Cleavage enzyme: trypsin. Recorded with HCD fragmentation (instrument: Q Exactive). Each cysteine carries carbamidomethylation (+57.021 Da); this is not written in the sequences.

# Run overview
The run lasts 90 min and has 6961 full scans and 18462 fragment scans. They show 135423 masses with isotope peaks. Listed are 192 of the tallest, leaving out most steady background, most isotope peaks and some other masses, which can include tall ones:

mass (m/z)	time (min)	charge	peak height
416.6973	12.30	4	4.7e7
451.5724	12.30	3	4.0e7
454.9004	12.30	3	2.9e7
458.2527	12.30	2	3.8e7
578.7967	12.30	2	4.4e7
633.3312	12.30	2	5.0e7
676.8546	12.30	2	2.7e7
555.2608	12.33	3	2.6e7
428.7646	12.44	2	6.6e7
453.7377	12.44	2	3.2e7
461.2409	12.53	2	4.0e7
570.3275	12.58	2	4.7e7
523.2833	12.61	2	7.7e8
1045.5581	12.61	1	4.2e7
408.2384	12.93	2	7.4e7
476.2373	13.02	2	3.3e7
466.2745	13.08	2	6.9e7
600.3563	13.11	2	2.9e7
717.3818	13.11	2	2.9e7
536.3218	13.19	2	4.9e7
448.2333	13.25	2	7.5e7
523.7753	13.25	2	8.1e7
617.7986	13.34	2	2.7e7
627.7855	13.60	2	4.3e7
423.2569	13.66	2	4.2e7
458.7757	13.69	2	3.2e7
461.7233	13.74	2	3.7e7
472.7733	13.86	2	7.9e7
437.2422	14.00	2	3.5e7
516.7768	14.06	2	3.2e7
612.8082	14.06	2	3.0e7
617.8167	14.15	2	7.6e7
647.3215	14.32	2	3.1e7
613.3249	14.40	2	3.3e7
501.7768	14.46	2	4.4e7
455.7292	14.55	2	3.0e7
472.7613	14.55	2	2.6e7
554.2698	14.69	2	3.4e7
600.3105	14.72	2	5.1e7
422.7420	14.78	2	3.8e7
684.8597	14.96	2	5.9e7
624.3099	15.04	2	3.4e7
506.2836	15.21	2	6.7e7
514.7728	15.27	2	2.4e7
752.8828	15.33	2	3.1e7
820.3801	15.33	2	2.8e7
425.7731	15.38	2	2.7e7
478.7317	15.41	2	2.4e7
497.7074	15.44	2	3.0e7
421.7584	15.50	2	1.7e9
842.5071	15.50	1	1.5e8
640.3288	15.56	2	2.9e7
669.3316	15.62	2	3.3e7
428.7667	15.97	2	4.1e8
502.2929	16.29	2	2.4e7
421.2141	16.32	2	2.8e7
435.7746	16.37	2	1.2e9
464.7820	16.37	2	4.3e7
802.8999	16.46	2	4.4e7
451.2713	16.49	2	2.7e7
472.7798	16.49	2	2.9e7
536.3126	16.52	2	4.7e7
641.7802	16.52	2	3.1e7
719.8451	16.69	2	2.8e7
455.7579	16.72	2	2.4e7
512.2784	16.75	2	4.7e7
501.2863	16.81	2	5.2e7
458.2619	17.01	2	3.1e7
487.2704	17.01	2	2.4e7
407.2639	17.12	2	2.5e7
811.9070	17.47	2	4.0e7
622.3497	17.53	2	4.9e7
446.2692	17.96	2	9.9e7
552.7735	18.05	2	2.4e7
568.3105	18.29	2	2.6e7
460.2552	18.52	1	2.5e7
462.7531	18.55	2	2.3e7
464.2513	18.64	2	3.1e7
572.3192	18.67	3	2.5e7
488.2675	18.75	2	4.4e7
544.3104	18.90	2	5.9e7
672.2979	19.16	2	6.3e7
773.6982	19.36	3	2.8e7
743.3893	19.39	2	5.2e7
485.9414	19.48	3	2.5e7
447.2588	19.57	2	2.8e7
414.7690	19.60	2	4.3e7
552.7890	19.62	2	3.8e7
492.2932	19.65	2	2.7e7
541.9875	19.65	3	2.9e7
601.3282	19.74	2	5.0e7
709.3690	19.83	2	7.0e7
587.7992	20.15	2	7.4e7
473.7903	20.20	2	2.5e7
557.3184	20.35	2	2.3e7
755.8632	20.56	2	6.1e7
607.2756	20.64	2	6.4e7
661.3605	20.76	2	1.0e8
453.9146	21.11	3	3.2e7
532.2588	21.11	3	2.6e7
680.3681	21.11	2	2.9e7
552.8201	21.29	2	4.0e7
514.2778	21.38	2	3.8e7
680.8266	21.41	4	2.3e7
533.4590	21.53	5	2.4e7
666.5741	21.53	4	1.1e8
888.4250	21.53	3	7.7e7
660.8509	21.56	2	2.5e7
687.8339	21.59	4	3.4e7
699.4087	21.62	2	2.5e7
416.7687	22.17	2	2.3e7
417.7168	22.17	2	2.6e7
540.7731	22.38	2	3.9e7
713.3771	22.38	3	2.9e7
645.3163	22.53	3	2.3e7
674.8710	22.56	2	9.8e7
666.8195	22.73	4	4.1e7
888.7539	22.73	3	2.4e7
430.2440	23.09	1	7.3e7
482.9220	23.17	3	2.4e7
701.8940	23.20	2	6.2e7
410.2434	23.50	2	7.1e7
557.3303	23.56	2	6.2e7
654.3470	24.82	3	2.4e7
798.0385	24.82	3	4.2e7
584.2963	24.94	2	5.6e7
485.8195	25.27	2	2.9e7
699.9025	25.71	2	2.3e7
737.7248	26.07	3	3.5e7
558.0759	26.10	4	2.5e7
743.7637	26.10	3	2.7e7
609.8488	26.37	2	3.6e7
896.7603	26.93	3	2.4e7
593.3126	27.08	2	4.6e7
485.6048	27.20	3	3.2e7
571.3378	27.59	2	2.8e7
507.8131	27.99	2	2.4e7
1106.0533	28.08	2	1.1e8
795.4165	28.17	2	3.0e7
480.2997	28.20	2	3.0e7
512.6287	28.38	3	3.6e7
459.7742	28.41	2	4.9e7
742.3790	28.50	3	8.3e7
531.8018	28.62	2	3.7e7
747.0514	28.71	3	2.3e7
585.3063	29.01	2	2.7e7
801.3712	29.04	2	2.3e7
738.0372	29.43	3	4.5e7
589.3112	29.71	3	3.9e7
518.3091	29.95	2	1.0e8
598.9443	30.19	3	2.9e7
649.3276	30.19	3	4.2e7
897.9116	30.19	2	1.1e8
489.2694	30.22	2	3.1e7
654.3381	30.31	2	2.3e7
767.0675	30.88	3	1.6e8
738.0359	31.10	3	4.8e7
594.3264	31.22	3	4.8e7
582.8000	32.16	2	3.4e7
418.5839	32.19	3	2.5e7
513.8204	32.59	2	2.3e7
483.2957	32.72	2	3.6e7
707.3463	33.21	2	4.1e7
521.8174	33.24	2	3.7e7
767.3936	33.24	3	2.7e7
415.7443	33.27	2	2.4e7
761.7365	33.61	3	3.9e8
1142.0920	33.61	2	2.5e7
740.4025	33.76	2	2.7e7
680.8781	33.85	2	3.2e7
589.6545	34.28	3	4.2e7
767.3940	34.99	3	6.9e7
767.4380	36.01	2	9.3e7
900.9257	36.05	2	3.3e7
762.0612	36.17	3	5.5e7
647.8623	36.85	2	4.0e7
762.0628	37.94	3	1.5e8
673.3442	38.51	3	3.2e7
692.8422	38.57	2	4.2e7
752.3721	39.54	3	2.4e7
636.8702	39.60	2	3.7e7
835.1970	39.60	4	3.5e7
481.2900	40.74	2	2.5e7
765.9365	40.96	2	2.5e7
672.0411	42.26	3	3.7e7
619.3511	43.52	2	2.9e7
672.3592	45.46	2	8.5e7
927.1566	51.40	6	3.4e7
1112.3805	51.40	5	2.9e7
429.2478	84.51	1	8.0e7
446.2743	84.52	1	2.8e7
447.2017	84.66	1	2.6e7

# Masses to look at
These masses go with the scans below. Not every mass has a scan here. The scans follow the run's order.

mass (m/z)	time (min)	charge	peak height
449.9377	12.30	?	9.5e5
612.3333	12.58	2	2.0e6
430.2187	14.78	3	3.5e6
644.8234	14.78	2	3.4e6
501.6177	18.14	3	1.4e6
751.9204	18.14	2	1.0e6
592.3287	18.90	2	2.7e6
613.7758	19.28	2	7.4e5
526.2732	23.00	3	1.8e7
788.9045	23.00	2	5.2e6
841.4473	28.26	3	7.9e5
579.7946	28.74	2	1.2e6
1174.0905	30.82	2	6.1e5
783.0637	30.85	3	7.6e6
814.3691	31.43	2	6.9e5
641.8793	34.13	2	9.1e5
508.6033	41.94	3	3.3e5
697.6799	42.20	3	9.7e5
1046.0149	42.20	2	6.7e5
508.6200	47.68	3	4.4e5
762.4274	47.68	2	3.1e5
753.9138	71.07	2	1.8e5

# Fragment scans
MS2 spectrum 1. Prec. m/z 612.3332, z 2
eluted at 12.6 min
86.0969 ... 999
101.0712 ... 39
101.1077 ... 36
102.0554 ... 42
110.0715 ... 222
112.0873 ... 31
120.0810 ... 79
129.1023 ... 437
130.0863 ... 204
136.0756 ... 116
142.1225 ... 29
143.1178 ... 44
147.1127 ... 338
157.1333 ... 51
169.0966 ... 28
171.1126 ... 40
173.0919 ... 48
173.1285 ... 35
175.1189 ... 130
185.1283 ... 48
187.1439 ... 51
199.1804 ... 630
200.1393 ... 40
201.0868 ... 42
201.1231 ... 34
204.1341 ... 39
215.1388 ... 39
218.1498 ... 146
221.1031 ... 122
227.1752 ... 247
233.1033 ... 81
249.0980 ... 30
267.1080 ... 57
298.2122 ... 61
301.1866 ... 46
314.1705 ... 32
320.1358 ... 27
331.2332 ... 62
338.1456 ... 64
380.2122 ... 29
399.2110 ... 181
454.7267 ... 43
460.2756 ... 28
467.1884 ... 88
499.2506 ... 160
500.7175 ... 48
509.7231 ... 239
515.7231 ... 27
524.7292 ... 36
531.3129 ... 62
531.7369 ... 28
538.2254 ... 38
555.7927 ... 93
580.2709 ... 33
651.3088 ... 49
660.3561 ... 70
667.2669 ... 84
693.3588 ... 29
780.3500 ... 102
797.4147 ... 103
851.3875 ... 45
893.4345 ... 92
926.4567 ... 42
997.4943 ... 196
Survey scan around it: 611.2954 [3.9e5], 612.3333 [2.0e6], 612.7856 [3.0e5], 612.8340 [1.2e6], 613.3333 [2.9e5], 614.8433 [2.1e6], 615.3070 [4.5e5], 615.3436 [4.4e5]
Peak assignments: 147.1127 is y1; 218.1498 is y2; 331.2332 is y3; 460.2756 is y4; 531.3129 is y5; 660.3561 is y6; 797.4147 is y7; 399.2110 is y7++; 926.4567 is y8; 997.4943 is y9; 499.2506 is y9++; 555.7927 is y10++; 227.1752 is b2; 298.2122 is b3; 693.3588 is b6; 893.4345 is b8; 129.1023 is y1-H2O; 130.0863 is y1-NH3; 200.1393 is y2-H2O; 201.1231 is y2-NH3; 454.7267 is y8-H2O++; 199.1804 is a2; 157.1333 is internal-IA-CO; 173.0919 is internal-AE-CO; 185.1283 is internal-IA; 201.0868 is internal-AE; 249.0980 is internal-EH-H2O; 267.1080 is internal-EH; 314.1705 is internal-IAE; 320.1358 is internal-AEH-H2O; 338.1456 is internal-AEH; 467.1884 is internal-AEHE; 86.0969 is imm L/I; 101.1077 is imm K; 102.0554 is imm E; 110.0715 is imm H
Peptide matches: {"LIAEHEAELAK": "90%"}

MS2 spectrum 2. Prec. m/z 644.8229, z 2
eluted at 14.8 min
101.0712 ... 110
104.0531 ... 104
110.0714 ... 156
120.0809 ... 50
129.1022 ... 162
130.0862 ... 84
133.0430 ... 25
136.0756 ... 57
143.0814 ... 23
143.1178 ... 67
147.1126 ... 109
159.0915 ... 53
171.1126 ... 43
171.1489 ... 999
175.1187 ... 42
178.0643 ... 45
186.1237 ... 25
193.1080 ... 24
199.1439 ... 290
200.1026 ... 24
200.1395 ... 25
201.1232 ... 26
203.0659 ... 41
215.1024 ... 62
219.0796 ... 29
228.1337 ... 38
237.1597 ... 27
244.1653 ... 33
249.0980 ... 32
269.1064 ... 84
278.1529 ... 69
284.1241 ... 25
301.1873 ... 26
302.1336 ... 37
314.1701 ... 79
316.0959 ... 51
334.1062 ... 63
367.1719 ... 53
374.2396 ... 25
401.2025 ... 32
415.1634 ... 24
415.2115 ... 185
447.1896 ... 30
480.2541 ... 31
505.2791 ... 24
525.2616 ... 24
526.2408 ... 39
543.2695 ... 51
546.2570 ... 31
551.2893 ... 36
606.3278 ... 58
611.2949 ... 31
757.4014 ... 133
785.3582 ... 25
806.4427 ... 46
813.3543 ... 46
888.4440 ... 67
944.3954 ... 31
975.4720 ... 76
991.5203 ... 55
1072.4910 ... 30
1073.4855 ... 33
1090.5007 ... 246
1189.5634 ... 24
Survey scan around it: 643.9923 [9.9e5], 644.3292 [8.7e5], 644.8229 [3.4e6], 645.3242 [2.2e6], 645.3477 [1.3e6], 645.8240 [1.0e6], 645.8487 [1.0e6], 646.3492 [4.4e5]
Peak assignments: 147.1126 is y1; 278.1529 is y2; 415.2115 is y3; 543.2695 is y4; 757.4014 is y6; 888.4440 is y7; 975.4720 is y8; 1090.5007 is y9; 1189.5634 is y10; 199.1439 is b2; 314.1701 is b3; 401.2025 is b4; 129.1022 is y1-H2O; 130.0862 is y1-NH3; 525.2616 is y4-H2O; 526.2408 is y4-NH3; 1072.4910 is y9-H2O; 171.1489 is a2; 203.0659 is internal-DS; 215.1024 is internal-VD; 219.0796 is internal-SM; 269.1064 is internal-HM; 284.1241 is internal-VDS-H2O; 302.1336 is internal-VDS; 316.0959 is internal-DSM-H2O; 334.1062 is internal-DSM; 367.1719 is internal-TQH; 447.1896 is internal-DSML; 480.2541 is internal-LTQH; 101.0712 is imm Q; 104.0531 is imm M; 110.0714 is imm H; 1073.4855 is y9-H2O 13C
Peptide matches: {"VVDSMLTQHMK": "99%"}

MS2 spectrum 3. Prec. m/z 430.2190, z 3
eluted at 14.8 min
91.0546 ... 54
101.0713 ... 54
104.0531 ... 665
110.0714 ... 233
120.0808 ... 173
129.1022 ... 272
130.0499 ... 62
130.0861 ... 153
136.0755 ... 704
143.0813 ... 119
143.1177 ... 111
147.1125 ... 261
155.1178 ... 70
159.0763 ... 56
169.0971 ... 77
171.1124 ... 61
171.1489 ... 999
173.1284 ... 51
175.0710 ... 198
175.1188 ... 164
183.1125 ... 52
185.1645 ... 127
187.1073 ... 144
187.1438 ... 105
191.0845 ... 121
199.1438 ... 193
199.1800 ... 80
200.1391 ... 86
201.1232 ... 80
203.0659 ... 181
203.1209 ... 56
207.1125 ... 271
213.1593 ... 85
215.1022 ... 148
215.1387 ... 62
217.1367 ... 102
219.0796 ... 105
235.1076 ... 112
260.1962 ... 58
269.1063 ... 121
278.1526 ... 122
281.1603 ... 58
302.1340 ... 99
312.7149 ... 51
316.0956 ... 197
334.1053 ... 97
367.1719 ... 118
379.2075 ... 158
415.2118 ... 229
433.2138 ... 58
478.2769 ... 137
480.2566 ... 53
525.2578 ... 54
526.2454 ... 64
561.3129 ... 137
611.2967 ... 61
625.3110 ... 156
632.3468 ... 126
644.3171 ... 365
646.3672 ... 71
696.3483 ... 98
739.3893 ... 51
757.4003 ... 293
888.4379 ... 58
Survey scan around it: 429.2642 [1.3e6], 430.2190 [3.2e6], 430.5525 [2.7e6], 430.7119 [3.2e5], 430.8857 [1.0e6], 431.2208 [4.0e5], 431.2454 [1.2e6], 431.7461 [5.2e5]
Same neutral mass as scan 2, at another charge and at about the same time. Recurring here: scan 2's b2, y1, y2, y3, y6 and y7.
Peak assignments: 147.1125 is y1; 278.1526 is y2; 415.2118 is y3; 644.3171 is y5; 757.4003 is y6; 379.2075 is y6++; 888.4379 is y7; 199.1438 is b2; 129.1022 is y1-H2O; 130.0861 is y1-NH3; 525.2578 is y4-H2O; 526.2454 is y4-NH3; 739.3893 is y6-H2O; 171.1489 is a2; 302.1340 is internal-VDS; 316.0956 is internal-DSM-H2O; 334.1053 is internal-DSM; 367.1719 is internal-TQH; 433.2138 is internal-SMLT; 480.2566 is internal-LTQH; 101.0713 is imm Q; 104.0531 is imm M; 110.0714 is imm H
Peptide matches: {"VVDSMLTQHMK": "99%"}

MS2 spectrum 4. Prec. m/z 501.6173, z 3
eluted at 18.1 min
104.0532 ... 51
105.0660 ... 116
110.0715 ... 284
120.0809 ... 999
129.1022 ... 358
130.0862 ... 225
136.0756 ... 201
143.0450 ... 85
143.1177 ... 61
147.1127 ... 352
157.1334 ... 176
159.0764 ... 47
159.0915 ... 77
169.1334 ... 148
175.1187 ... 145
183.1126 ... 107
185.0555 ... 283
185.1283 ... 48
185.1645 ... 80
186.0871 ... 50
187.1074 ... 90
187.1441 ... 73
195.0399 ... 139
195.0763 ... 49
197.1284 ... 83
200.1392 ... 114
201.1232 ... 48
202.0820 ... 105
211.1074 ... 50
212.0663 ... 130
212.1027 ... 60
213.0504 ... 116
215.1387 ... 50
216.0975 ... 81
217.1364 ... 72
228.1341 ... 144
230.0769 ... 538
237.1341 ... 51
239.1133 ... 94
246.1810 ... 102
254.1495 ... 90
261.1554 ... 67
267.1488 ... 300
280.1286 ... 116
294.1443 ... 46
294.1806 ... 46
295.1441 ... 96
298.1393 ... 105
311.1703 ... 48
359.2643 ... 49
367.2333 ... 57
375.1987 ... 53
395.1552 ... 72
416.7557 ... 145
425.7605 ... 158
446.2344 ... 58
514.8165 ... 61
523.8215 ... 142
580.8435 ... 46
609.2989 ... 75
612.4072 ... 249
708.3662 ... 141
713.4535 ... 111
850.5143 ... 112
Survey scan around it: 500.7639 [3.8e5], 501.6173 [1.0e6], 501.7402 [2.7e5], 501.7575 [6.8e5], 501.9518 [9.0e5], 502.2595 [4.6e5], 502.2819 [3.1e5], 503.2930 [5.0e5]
Peak assignments: 147.1127 is y1; 246.1810 is y2; 359.2643 is y3; 612.4072 is y6; 713.4535 is y7; 850.5143 is y8; 425.7605 is y8++; 523.8215 is y10++; 580.8435 is y11++; 230.0769 is b2; 129.1022 is y1-H2O; 130.0862 is y1-NH3; 416.7557 is y8-H2O++; 514.8165 is y10-H2O++; 212.0663 is b2-H2O; 213.0504 is b2-NH3; 202.0820 is a2; 254.1495 is internal-PGV; 311.1703 is internal-NPV; 367.2333 is internal-PGVL; 110.0715 is imm H
Peptide matches: {"DNINPVHTPGVLVK": "99%"}

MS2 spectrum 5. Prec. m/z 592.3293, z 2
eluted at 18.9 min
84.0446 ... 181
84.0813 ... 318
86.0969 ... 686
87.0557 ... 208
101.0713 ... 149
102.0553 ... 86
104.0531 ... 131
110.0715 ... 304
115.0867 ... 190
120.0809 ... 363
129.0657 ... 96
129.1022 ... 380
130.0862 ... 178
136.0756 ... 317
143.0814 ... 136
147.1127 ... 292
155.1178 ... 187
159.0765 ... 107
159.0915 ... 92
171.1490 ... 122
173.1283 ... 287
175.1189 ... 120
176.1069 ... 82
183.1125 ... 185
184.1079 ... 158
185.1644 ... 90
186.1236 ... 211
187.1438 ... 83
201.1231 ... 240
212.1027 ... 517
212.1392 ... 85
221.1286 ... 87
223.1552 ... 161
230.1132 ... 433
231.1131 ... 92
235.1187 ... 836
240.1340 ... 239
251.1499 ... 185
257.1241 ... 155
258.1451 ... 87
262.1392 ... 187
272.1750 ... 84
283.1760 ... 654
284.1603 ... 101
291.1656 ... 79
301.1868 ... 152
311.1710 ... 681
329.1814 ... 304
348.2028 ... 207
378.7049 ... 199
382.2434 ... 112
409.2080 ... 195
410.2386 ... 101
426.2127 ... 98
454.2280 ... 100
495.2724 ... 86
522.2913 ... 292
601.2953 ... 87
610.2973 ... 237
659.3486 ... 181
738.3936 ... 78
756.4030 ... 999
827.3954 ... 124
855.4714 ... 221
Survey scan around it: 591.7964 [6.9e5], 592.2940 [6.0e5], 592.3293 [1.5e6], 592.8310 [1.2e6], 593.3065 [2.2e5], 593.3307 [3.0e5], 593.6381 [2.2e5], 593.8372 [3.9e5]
Peak assignments: 147.1127 is y1; 262.1392 is y2; 409.2080 is y3; 522.2913 is y4; 659.3486 is y5; 756.4030 is y6; 378.7049 is y6++; 855.4714 is y7; 129.0657 is b2; 230.1132 is b3; 329.1814 is b4; 129.1022 is y1-H2O; 130.0862 is y1-NH3; 738.3936 is y6-H2O; 212.1027 is b3-H2O; 311.1710 is b4-H2O; 410.2386 is b5-H2O; 101.0713 is a2; 301.1868 is a4; 159.0765 is internal-GT; 173.1283 is internal-TV-CO; 183.1125 is internal-TV-H2O; 201.1231 is internal-TV; 223.1552 is internal-HL-CO; 235.1187 is internal-PH; 240.1340 is internal-GTV-H2O; 251.1499 is internal-HL; 258.1451 is internal-GTV; 348.2028 is internal-PHL; 495.2724 is internal-PHLF; 610.2973 is internal-PHLFD; 84.0813 is imm K-NH3; 86.0969 is imm L/I; 110.0715 is imm H; 120.0809 is imm F
Peptide matches: {"AGTVVPHLFDK": "99%"}

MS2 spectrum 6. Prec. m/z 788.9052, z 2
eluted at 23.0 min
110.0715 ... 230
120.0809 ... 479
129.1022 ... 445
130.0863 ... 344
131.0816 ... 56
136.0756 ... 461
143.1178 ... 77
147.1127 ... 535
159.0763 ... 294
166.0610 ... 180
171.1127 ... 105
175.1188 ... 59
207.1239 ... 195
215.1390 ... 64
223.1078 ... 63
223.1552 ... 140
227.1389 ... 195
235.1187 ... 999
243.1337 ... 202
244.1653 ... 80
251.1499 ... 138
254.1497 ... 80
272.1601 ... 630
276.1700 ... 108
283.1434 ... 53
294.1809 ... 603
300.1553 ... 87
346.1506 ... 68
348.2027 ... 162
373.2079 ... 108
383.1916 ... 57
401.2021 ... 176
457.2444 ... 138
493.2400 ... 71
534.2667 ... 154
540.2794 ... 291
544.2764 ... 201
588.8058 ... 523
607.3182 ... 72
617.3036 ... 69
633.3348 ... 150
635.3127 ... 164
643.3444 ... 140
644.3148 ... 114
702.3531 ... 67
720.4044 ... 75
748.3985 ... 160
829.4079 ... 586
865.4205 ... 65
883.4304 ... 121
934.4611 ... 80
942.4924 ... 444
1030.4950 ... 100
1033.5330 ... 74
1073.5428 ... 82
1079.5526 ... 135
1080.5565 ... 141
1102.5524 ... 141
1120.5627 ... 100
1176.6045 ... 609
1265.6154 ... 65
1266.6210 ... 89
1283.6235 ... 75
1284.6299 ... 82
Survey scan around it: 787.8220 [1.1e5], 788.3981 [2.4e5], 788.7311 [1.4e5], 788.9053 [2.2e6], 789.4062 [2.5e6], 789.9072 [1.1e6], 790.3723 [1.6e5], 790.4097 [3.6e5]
Peak assignments: 147.1127 is y1; 294.1809 is y2; 457.2444 is y3; 544.2764 is y4; 643.3444 is y5; 829.4079 is y7; 942.4924 is y8; 1079.5526 is y9; 540.2794 is y9++; 1176.6045 is y10; 588.8058 is y10++; 159.0763 is b2; 272.1601 is b3; 401.2021 is b4; 635.3127 is b6; 748.3985 is b7; 934.4611 is b9; 1033.5330 is b10; 1120.5627 is b11; 1283.6235 is b12; 129.1022 is y1-H2O; 130.0863 is y1-NH3; 276.1700 is y2-H2O; 254.1497 is b3-H2O; 383.1916 is b4-H2O; 617.3036 is b6-H2O; 1102.5524 is b11-H2O; 1265.6154 is b12-H2O; 131.0816 is a2; 244.1653 is a3; 373.2079 is a4; 607.3182 is a6; 720.4044 is a7; 143.1178 is internal-GL-CO; 171.1127 is internal-GL; 207.1239 is internal-PH-CO; 215.1390 is internal-LE-CO; 223.1552 is internal-HI-CO; 235.1187 is internal-PH; 243.1337 is internal-LE; 251.1499 is internal-HI; 300.1553 is internal-GLE; 348.2027 is internal-PHI; 534.2667 is internal-PHIGE; 633.3348 is internal-PHIGEV; 110.0715 is imm H; 120.0809 is imm F; 136.0756 is imm Y; 1080.5565 is y9 13C; 1266.6210 is b12-H2O 13C; 1284.6299 is b12 13C
Peptide matches: {"TGLEPHIGEVSYFK": "99%"}

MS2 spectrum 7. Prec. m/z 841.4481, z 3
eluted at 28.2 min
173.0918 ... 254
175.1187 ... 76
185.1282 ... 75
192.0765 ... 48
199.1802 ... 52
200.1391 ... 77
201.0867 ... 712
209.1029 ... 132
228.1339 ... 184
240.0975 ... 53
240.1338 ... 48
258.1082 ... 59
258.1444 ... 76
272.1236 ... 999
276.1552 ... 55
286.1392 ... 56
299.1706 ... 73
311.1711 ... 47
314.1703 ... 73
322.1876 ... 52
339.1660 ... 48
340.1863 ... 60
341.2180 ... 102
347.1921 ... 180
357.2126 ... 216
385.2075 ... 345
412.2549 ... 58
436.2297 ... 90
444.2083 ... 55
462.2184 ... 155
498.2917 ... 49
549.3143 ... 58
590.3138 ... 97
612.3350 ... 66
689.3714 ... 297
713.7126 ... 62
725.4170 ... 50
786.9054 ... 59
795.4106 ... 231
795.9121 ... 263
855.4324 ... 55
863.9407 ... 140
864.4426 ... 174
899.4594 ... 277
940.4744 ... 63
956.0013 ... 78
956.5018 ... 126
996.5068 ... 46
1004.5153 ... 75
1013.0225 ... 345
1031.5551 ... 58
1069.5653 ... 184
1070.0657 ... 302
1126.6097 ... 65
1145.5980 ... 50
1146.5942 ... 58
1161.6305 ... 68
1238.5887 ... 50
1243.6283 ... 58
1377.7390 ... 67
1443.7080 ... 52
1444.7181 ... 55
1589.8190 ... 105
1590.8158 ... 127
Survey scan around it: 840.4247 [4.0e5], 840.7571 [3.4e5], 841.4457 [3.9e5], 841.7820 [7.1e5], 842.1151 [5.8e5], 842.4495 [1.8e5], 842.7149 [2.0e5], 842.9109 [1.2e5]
Peak assignments: 276.1552 is y2; 347.1921 is y3; 956.0013 is y16++; 1013.0225 is y17++; 1069.5653 is y18++; 1161.6305 is y20++; 201.0867 is b2; 272.1236 is b3; 385.2075 is b4; 498.2917 is b5; 612.3350 is b6; 258.1444 is y2-H2O; 1004.5153 is y17-NH3++; 173.0918 is a2; 357.2126 is a4; 185.1282 is internal-AL; 200.1391 is internal-IN-CO; 209.1029 is internal-AH; 228.1339 is internal-IN; 314.1703 is internal-EAL; 341.2180 is internal-LIN; 412.2549 is internal-ALIN; 956.5018 is y16++ 13C; 1070.0657 is y18++ 13C
Peptide matches: {"AEALINVAHPDFREELIKEAEK": "45%", "AEAIINVAHPDFREELIKEAEK": "45%"}

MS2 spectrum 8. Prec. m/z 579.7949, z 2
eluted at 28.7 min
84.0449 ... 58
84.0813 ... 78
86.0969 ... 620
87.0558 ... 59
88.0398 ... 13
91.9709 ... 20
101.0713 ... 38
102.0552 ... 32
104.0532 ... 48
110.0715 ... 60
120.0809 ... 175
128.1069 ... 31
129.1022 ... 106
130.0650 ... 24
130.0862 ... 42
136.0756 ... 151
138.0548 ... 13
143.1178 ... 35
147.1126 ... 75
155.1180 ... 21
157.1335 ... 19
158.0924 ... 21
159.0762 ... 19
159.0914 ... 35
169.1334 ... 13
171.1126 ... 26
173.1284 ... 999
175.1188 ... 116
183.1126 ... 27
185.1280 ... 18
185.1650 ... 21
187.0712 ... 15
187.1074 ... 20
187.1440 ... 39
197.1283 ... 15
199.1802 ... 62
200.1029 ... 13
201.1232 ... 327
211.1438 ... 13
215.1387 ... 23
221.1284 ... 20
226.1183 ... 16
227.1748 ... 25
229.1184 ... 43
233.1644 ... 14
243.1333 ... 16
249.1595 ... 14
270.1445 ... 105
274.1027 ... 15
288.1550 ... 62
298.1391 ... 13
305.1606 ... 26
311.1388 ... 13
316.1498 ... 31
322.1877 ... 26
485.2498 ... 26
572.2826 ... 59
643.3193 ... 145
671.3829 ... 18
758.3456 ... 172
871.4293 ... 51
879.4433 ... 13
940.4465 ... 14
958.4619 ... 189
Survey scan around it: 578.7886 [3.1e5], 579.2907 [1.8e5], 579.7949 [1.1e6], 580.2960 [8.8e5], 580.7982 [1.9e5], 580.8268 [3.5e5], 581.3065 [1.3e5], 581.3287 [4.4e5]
Peak assignments: 175.1188 is y1; 322.1877 is y2; 485.2498 is y3; 572.2826 is y4; 643.3193 is y5; 758.3456 is y6; 871.4293 is y7; 958.4619 is y8; 201.1232 is b2; 288.1550 is b3; 158.0924 is y1-NH3; 305.1606 is y2-NH3; 940.4465 is y8-H2O; 183.1126 is b2-H2O; 270.1445 is b3-H2O; 173.1284 is a2; 159.0762 is internal-AS; 187.0712 is internal-DA; 229.1184 is internal-LD; 274.1027 is internal-DAS; 298.1391 is internal-SLD-H2O; 311.1388 is internal-YF; 316.1498 is internal-SLD; 86.0969 is imm L/I; 88.0398 is imm D; 120.0809 is imm F; 136.0756 is imm Y
Peptide matches: {"SLSLDASYFR": "99%"}

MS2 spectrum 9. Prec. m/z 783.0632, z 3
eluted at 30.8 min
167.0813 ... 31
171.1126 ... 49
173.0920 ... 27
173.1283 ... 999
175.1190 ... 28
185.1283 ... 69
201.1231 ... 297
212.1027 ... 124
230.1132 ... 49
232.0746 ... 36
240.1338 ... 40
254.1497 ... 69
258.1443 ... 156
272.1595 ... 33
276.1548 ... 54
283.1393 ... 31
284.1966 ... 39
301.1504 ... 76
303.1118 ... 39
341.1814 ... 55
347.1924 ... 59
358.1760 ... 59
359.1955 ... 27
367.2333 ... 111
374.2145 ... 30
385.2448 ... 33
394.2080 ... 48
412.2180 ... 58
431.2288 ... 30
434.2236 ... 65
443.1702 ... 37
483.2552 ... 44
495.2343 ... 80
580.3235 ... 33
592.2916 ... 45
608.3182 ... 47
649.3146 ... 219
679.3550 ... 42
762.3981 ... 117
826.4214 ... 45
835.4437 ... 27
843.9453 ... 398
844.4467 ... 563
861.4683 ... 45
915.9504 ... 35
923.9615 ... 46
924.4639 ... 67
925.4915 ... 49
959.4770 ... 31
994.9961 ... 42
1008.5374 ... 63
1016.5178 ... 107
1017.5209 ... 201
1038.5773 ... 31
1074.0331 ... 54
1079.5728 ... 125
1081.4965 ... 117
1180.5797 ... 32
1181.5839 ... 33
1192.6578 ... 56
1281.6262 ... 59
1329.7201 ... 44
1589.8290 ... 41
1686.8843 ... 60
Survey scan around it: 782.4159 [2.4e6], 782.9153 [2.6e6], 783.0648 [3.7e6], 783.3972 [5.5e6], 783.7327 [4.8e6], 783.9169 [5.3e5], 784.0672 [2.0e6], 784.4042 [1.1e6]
Peak assignments: 276.1548 is y2; 347.1924 is y3; 434.2236 is y4; 592.2916 is y6; 649.3146 is y7; 762.3981 is y8; 861.4683 is y9; 1008.5374 is y10; 1079.5728 is y11; 1192.6578 is y12; 1329.7201 is y13; 1589.8290 is y15; 1686.8843 is y16; 843.9453 is y16++; 923.9615 is y17++; 959.4770 is y18++; 994.9961 is y19++; 1074.0331 is y21++; 201.1231 is b2; 258.1443 is b3; 359.1955 is b4; 844.4467 is y9-NH3; 240.1338 is b3-H2O; 341.1814 is b4-H2O; 412.2180 is b5-H2O; 483.2552 is b6-H2O; 173.1283 is a2; 171.1126 is internal-LG; 173.0920 is internal-TA; 185.1283 is internal-IA; 212.1027 is internal-GTA-H2O; 230.1132 is internal-GTA; 232.0746 is internal-AC; 254.1497 is internal-LGT-H2O; 272.1595 is internal-LGT; 301.1504 is internal-GTAA; 303.1118 is internal-AAC; 358.1760 is internal-PPY; 495.2343 is internal-PPYH; 608.3182 is internal-PPYHI; 679.3550 is internal-PPYHIA; 924.4639 is y17++ 13C
Peptide matches: {"SLGTAACPPYHIAFVIGGTSAEK": "99%"}

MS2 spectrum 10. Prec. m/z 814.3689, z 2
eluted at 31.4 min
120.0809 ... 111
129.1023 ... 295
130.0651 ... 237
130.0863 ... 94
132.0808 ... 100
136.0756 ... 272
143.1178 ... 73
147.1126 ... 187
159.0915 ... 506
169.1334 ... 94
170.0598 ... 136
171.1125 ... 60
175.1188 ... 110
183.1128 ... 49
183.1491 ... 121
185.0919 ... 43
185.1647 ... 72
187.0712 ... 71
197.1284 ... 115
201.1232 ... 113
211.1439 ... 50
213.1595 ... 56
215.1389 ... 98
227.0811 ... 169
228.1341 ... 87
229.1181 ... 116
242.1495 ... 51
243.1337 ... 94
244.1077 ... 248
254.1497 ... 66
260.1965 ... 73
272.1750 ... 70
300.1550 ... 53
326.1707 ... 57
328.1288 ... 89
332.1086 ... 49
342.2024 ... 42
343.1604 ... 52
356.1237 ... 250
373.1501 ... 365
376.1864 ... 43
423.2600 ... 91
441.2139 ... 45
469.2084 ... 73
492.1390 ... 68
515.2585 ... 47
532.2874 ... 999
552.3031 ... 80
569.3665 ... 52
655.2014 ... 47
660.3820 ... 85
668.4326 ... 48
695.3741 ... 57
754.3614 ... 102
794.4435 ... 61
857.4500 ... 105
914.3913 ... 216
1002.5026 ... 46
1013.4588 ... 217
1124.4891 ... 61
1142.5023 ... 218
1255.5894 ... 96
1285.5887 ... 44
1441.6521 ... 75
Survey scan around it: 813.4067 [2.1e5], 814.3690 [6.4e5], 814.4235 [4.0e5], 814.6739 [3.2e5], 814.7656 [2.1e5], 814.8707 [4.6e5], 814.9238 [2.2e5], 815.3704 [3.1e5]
Peak assignments: 147.1126 is y1; 260.1965 is y2; 423.2600 is y3; 552.3031 is y4; 754.3614 is y6; 914.3913 is y7; 1013.4588 is y8; 1142.5023 is y9; 1255.5894 is y10; 1441.6521 is y12; 244.1077 is b2; 373.1501 is b3; 129.1023 is y1-H2O; 130.0863 is y1-NH3; 1124.4891 is y9-H2O; 300.1550 is internal-GEI; 332.1086 is internal-SDE; 342.2024 is internal-IEV; 492.1390 is internal-CSDE; 136.0756 is imm Y; 159.0915 is imm W
Peptide matches: {"WGEIEVCSDEYLK": "99%"}

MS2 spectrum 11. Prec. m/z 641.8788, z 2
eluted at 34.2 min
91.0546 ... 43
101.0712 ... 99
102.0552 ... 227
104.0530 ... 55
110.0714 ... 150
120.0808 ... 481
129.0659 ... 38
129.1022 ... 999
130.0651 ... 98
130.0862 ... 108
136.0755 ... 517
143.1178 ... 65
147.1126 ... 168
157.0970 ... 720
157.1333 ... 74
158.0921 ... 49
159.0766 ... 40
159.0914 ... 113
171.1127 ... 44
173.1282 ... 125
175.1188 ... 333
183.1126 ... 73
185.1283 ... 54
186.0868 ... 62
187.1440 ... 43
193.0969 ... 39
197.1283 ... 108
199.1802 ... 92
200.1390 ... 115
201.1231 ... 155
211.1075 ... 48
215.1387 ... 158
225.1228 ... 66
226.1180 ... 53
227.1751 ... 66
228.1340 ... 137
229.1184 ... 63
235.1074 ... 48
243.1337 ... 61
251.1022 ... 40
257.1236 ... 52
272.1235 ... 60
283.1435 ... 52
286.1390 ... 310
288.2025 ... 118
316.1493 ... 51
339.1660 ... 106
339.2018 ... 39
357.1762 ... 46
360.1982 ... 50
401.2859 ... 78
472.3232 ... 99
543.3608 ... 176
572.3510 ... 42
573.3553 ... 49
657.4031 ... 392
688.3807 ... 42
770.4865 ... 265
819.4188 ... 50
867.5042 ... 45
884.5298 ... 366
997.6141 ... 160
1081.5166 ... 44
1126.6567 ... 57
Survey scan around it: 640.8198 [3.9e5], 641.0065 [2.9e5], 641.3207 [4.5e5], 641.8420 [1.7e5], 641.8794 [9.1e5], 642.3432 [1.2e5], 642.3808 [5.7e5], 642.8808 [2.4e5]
Peak assignments: 175.1188 is y1; 288.2025 is y2; 401.2859 is y3; 472.3232 is y4; 543.3608 is y5; 657.4031 is y6; 770.4865 is y7; 884.5298 is y8; 997.6141 is y9; 1126.6567 is y10; 157.0970 is b2; 286.1390 is b3; 158.0921 is y1-NH3; 867.5042 is y8-NH3; 129.1022 is a2; 157.1333 is internal-AI-CO; 185.1283 is internal-AI; 186.0868 is internal-NA; 199.1802 is internal-IL-CO; 200.1390 is internal-LN-CO; 201.1231 is internal-VE-CO; 211.1075 is internal-VE-H2O; 215.1387 is internal-EL-CO; 225.1228 is internal-EL-H2O; 227.1751 is internal-IL; 228.1340 is internal-LN; 229.1184 is internal-VE; 243.1337 is internal-EL; 257.1236 is internal-NAA; 339.1660 is internal-ELN-H2O; 357.1762 is internal-ELN; 102.0552 is imm E
Peptide matches: {"GVELNLNAAILR": "99%"}

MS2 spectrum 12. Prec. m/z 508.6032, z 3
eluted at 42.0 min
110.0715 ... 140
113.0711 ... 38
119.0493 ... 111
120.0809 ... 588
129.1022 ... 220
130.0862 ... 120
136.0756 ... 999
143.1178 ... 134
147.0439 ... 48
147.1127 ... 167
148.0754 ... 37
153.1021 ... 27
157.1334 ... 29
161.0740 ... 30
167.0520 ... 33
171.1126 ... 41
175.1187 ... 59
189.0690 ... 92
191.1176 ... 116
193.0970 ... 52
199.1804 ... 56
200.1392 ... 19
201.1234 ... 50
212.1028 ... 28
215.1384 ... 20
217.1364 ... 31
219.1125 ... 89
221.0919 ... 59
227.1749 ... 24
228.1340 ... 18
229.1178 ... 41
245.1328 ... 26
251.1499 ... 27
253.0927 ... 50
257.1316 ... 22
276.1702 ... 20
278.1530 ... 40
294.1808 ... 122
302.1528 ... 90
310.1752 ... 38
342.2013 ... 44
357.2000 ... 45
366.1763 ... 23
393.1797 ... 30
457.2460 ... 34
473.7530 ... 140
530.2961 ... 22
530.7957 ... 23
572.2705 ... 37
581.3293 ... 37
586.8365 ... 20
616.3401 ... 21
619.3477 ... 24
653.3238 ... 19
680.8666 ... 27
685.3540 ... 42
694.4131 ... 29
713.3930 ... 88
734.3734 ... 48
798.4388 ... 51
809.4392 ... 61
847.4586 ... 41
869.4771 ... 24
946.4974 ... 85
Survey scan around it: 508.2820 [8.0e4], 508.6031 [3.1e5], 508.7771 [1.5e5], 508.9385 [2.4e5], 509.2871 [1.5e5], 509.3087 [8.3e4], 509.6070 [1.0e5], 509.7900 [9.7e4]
Peak assignments: 147.1127 is y1; 294.1808 is y2; 581.3293 is y5; 694.4131 is y6; 809.4392 is y7; 946.4974 is y8; 473.7530 is y8++; 530.2961 is y9++; 586.8365 is y10++; 680.8666 is y12++; 221.0919 is b2; 129.1022 is y1-H2O; 130.0862 is y1-NH3; 276.1702 is y2-H2O; 193.0970 is a2; 161.0740 is internal-GM-CO; 189.0690 is internal-GM; 199.1804 is internal-LI-CO; 201.1234 is internal-LS; 217.1364 is internal-ML-CO; 227.1749 is internal-LI; 229.1178 is internal-DL; 245.1328 is internal-ML; 251.1499 is internal-IH; 253.0927 is internal-HD; 302.1528 is internal-GML; 366.1763 is internal-IHD; 110.0715 is imm H; 120.0809 is imm F; 136.0756 is imm Y; 530.7957 is y9++ 13C
Peptide matches: {"YGMLIHDLSSIFK": "99%"}

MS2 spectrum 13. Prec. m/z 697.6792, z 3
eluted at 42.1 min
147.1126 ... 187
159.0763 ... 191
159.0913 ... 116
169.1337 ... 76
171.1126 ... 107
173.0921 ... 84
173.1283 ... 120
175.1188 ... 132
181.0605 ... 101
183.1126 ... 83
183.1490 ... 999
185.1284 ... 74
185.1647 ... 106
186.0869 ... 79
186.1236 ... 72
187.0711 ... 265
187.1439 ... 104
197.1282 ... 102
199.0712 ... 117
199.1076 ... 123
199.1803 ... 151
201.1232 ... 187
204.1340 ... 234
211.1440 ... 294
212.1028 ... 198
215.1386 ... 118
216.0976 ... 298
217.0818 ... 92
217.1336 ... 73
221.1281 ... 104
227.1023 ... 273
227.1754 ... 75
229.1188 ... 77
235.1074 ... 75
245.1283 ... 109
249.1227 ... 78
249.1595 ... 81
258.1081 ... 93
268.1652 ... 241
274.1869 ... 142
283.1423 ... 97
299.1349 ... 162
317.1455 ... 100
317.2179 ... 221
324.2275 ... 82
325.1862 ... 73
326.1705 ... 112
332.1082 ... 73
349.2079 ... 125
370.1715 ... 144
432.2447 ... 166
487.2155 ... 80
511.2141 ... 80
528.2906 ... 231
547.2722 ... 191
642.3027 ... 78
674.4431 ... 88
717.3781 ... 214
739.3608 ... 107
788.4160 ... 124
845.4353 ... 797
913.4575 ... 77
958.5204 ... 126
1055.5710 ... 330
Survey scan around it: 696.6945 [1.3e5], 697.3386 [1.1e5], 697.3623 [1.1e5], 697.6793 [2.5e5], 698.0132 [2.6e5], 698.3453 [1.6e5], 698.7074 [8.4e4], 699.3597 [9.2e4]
Peak assignments: 147.1126 is y1; 204.1340 is y2; 317.2179 is y3; 432.2447 is y4; 547.2722 is y5; 717.3781 is y7; 788.4160 is y8; 845.4353 is y9; 958.5204 is y10; 1055.5710 is y11; 528.2906 is y11++; 216.0976 is b2; 317.1455 is b3; 186.1236 is y2-H2O; 199.0712 is b2-NH3; 299.1349 is b3-H2O; 370.1715 is b4-H2O; 186.0869 is internal-GAG; 268.1652 is internal-GLP; 324.2275 is internal-LPI; 332.1082 is internal-SED
Peptide matches: {"SQTAFSEDGLPIGAGLDDLGK": "99%"}

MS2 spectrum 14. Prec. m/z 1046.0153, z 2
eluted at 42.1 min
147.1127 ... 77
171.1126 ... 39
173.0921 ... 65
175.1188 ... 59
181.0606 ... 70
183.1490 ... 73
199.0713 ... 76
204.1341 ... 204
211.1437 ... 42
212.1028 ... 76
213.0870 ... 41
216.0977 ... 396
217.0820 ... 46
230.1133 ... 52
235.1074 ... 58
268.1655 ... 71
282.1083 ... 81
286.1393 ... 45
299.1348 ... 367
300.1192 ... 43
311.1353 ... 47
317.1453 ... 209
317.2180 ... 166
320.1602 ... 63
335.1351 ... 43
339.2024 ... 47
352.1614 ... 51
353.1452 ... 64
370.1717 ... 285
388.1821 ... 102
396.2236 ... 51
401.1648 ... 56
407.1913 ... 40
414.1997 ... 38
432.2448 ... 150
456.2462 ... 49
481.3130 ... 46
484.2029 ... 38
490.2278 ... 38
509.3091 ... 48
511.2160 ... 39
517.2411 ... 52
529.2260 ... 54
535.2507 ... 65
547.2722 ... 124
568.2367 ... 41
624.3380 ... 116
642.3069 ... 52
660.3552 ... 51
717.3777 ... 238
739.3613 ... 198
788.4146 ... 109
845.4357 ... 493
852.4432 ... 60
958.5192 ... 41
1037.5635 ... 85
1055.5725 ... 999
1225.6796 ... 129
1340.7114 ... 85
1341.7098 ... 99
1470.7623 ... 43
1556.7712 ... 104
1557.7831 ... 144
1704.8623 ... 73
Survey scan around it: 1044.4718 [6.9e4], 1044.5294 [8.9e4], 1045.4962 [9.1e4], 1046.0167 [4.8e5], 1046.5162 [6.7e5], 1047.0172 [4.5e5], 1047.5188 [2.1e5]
The same neutral mass as scan 13, in a different charge state and at about the same time. The peaks in common include scan 13's y3, y4, y5, y7, y8, y9, y10 and y11.
Peak assignments: 147.1127 is y1; 204.1341 is y2; 317.2180 is y3; 432.2448 is y4; 547.2722 is y5; 660.3552 is y6; 717.3777 is y7; 788.4146 is y8; 845.4357 is y9; 958.5192 is y10; 1055.5725 is y11; 1225.6796 is y13; 1340.7114 is y14; 1556.7712 is y16; 216.0977 is b2; 317.1453 is b3; 388.1821 is b4; 535.2507 is b5; 1037.5635 is y11-H2O; 199.0713 is b2-NH3; 299.1348 is b3-H2O; 300.1192 is b3-NH3; 370.1717 is b4-H2O; 517.2411 is b5-H2O; 171.1126 is internal-GL; 173.0921 is internal-TA; 183.1490 is internal-LP-CO; 211.1437 is internal-LP; 212.1028 is internal-QT-H2O; 217.0820 is internal-SE; 230.1133 is internal-QT; 235.1074 is internal-FS; 268.1655 is internal-GLP; 286.1393 is internal-DGL; 320.1602 is internal-TAF; 339.2024 is internal-PIGA; 396.2236 is internal-PIGAG; 401.1648 is internal-GLDD; 407.1913 is internal-TAFS; 509.3091 is internal-PIGAGL; 1341.7098 is y14 13C; 1557.7831 is y16 13C
Peptide matches: {"SQTAFSEDGLPIGAGLDDLGK": "99%"}

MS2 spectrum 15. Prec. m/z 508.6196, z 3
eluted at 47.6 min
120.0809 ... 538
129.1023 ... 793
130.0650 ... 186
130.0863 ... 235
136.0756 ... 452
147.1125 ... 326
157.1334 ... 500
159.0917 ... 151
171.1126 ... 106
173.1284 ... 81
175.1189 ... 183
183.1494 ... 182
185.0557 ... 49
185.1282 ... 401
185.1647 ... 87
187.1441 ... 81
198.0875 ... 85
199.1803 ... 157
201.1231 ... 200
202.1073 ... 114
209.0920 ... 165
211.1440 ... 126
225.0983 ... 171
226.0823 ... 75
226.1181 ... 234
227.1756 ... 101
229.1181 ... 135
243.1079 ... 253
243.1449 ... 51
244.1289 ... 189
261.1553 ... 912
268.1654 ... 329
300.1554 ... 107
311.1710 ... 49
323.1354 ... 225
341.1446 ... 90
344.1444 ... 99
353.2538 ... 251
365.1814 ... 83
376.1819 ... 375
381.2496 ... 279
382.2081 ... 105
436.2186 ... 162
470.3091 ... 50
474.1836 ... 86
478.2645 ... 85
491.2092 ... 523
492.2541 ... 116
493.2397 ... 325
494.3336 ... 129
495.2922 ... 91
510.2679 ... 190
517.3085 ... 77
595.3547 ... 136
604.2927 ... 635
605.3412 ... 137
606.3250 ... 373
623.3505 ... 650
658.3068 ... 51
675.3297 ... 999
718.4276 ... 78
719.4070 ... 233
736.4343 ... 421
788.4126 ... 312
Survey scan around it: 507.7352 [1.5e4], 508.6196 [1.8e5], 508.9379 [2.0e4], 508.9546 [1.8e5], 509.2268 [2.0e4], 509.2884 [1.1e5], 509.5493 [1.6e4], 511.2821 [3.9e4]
Peak assignments: 147.1125 is y1; 261.1553 is y2; 376.1819 is y3; 491.2092 is y4; 604.2927 is y5; 675.3297 is y6; 788.4126 is y7; 243.1079 is b2; 510.2679 is b5; 623.3505 is b6; 736.4343 is b7; 129.1023 is y1-H2O; 130.0863 is y1-NH3; 243.1449 is y2-H2O; 244.1289 is y2-NH3; 474.1836 is y4-NH3; 658.3068 is y6-NH3; 225.0983 is b2-H2O; 226.0823 is b2-NH3; 323.1354 is b3-NH3; 436.2186 is b4-NH3; 492.2541 is b5-H2O; 493.2397 is b5-NH3; 605.3412 is b6-H2O; 606.3250 is b6-NH3; 718.4276 is b7-H2O; 719.4070 is b7-NH3; 595.3547 is a6; 157.1334 is internal-IA-CO; 171.1126 is internal-LG; 183.1494 is internal-PL-CO; 185.1282 is internal-IA; 199.1803 is internal-LI-CO; 201.1231 is internal-LD-CO; 211.1440 is internal-PL; 227.1756 is internal-LI; 229.1181 is internal-LD; 268.1654 is internal-PLG; 300.1554 is internal-ALD; 344.1444 is internal-LDD; 381.2496 is internal-PLGL; 382.2081 is internal-NPLG; 494.3336 is internal-PLGLI
Peptide matches: {"QNPLGLIIALDDNK": "99%"}

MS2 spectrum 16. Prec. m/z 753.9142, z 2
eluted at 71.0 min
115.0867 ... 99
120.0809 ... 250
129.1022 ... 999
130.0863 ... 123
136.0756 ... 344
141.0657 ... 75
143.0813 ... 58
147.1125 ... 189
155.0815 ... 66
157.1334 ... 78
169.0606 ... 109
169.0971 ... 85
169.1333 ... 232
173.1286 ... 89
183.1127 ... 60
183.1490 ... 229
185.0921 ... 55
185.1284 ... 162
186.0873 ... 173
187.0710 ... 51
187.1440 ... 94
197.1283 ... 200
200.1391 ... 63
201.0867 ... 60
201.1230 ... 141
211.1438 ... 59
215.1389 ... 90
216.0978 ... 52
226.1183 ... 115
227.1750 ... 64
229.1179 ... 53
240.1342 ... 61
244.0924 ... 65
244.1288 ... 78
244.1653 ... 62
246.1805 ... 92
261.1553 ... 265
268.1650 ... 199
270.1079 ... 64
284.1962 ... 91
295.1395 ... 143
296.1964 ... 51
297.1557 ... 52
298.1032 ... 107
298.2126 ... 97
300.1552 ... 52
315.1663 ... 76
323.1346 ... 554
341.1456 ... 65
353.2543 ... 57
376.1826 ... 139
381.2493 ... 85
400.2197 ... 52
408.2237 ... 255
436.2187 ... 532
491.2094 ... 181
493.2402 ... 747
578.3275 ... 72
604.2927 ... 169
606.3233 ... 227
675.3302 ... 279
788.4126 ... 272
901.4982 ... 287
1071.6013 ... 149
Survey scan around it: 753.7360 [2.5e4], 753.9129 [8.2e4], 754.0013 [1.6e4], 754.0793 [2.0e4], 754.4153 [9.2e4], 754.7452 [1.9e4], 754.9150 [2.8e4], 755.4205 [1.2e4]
Against scan 15, the neutral mass is about 17.02 Da lighter. Recurring here: scan 15's y1, y2, y3, y4, y5, y6 and y7. Moved by the same mass: scan 15's b5 to 493.2402, b6 to 606.3233.
Peak assignments: 147.1125 is y1; 261.1553 is y2; 376.1826 is y3; 491.2094 is y4; 604.2927 is y5; 675.3302 is y6; 788.4126 is y7; 901.4982 is y8; 1071.6013 is y10; 323.1346 is b3; 436.2187 is b4; 493.2402 is b5; 606.3233 is b6; 129.1022 is y1-H2O; 130.0863 is y1-NH3; 244.1288 is y2-NH3; 295.1395 is a3; 408.2237 is a4; 578.3275 is a6; 157.1334 is internal-IA-CO; 183.1490 is internal-PL-CO; 185.1284 is internal-IA; 201.1230 is internal-LD-CO; 211.1438 is internal-PL; 227.1750 is internal-LI; 229.1179 is internal-LD; 268.1650 is internal-PLG; 284.1962 is internal-LGL; 298.2126 is internal-IIA; 300.1552 is internal-ALD; 381.2493 is internal-PLGL
Peptide matches: {"(pyro)-QNPLGLIIALDDNK": "99%"}

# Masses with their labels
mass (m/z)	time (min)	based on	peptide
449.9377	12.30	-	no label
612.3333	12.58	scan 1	LIAEHEAELAK
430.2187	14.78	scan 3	VVDSMLTQHMK
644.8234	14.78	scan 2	VVDSMLTQHMK
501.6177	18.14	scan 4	DNINPVHTPGVLVK
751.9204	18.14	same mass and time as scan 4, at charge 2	DNINPVHTPGVLVK
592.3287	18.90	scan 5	AGTVVPHLFDK
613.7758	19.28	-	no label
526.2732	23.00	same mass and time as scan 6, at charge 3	TGLEPHIGEVSYFK
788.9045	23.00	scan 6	TGLEPHIGEVSYFK
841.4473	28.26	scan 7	AEALINVAHPDFREELIKEAEK (I or L uncertain)
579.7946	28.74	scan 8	SLSLDASYFR
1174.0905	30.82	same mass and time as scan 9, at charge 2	SLGTAACPPYHIAFVIGGTSAEK
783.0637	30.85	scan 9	SLGTAACPPYHIAFVIGGTSAEK
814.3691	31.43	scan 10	WGEIEVCSDEYLK
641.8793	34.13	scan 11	GVELNLNAAILR
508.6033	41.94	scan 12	YGMLIHDLSSIFK
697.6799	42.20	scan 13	SQTAFSEDGLPIGAGLDDLGK
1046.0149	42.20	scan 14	SQTAFSEDGLPIGAGLDDLGK
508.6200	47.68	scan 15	QNPLGLIIALDDNK
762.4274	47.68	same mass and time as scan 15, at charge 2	QNPLGLIIALDDNK
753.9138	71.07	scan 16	(pyro)-QNPLGLIIALDDNK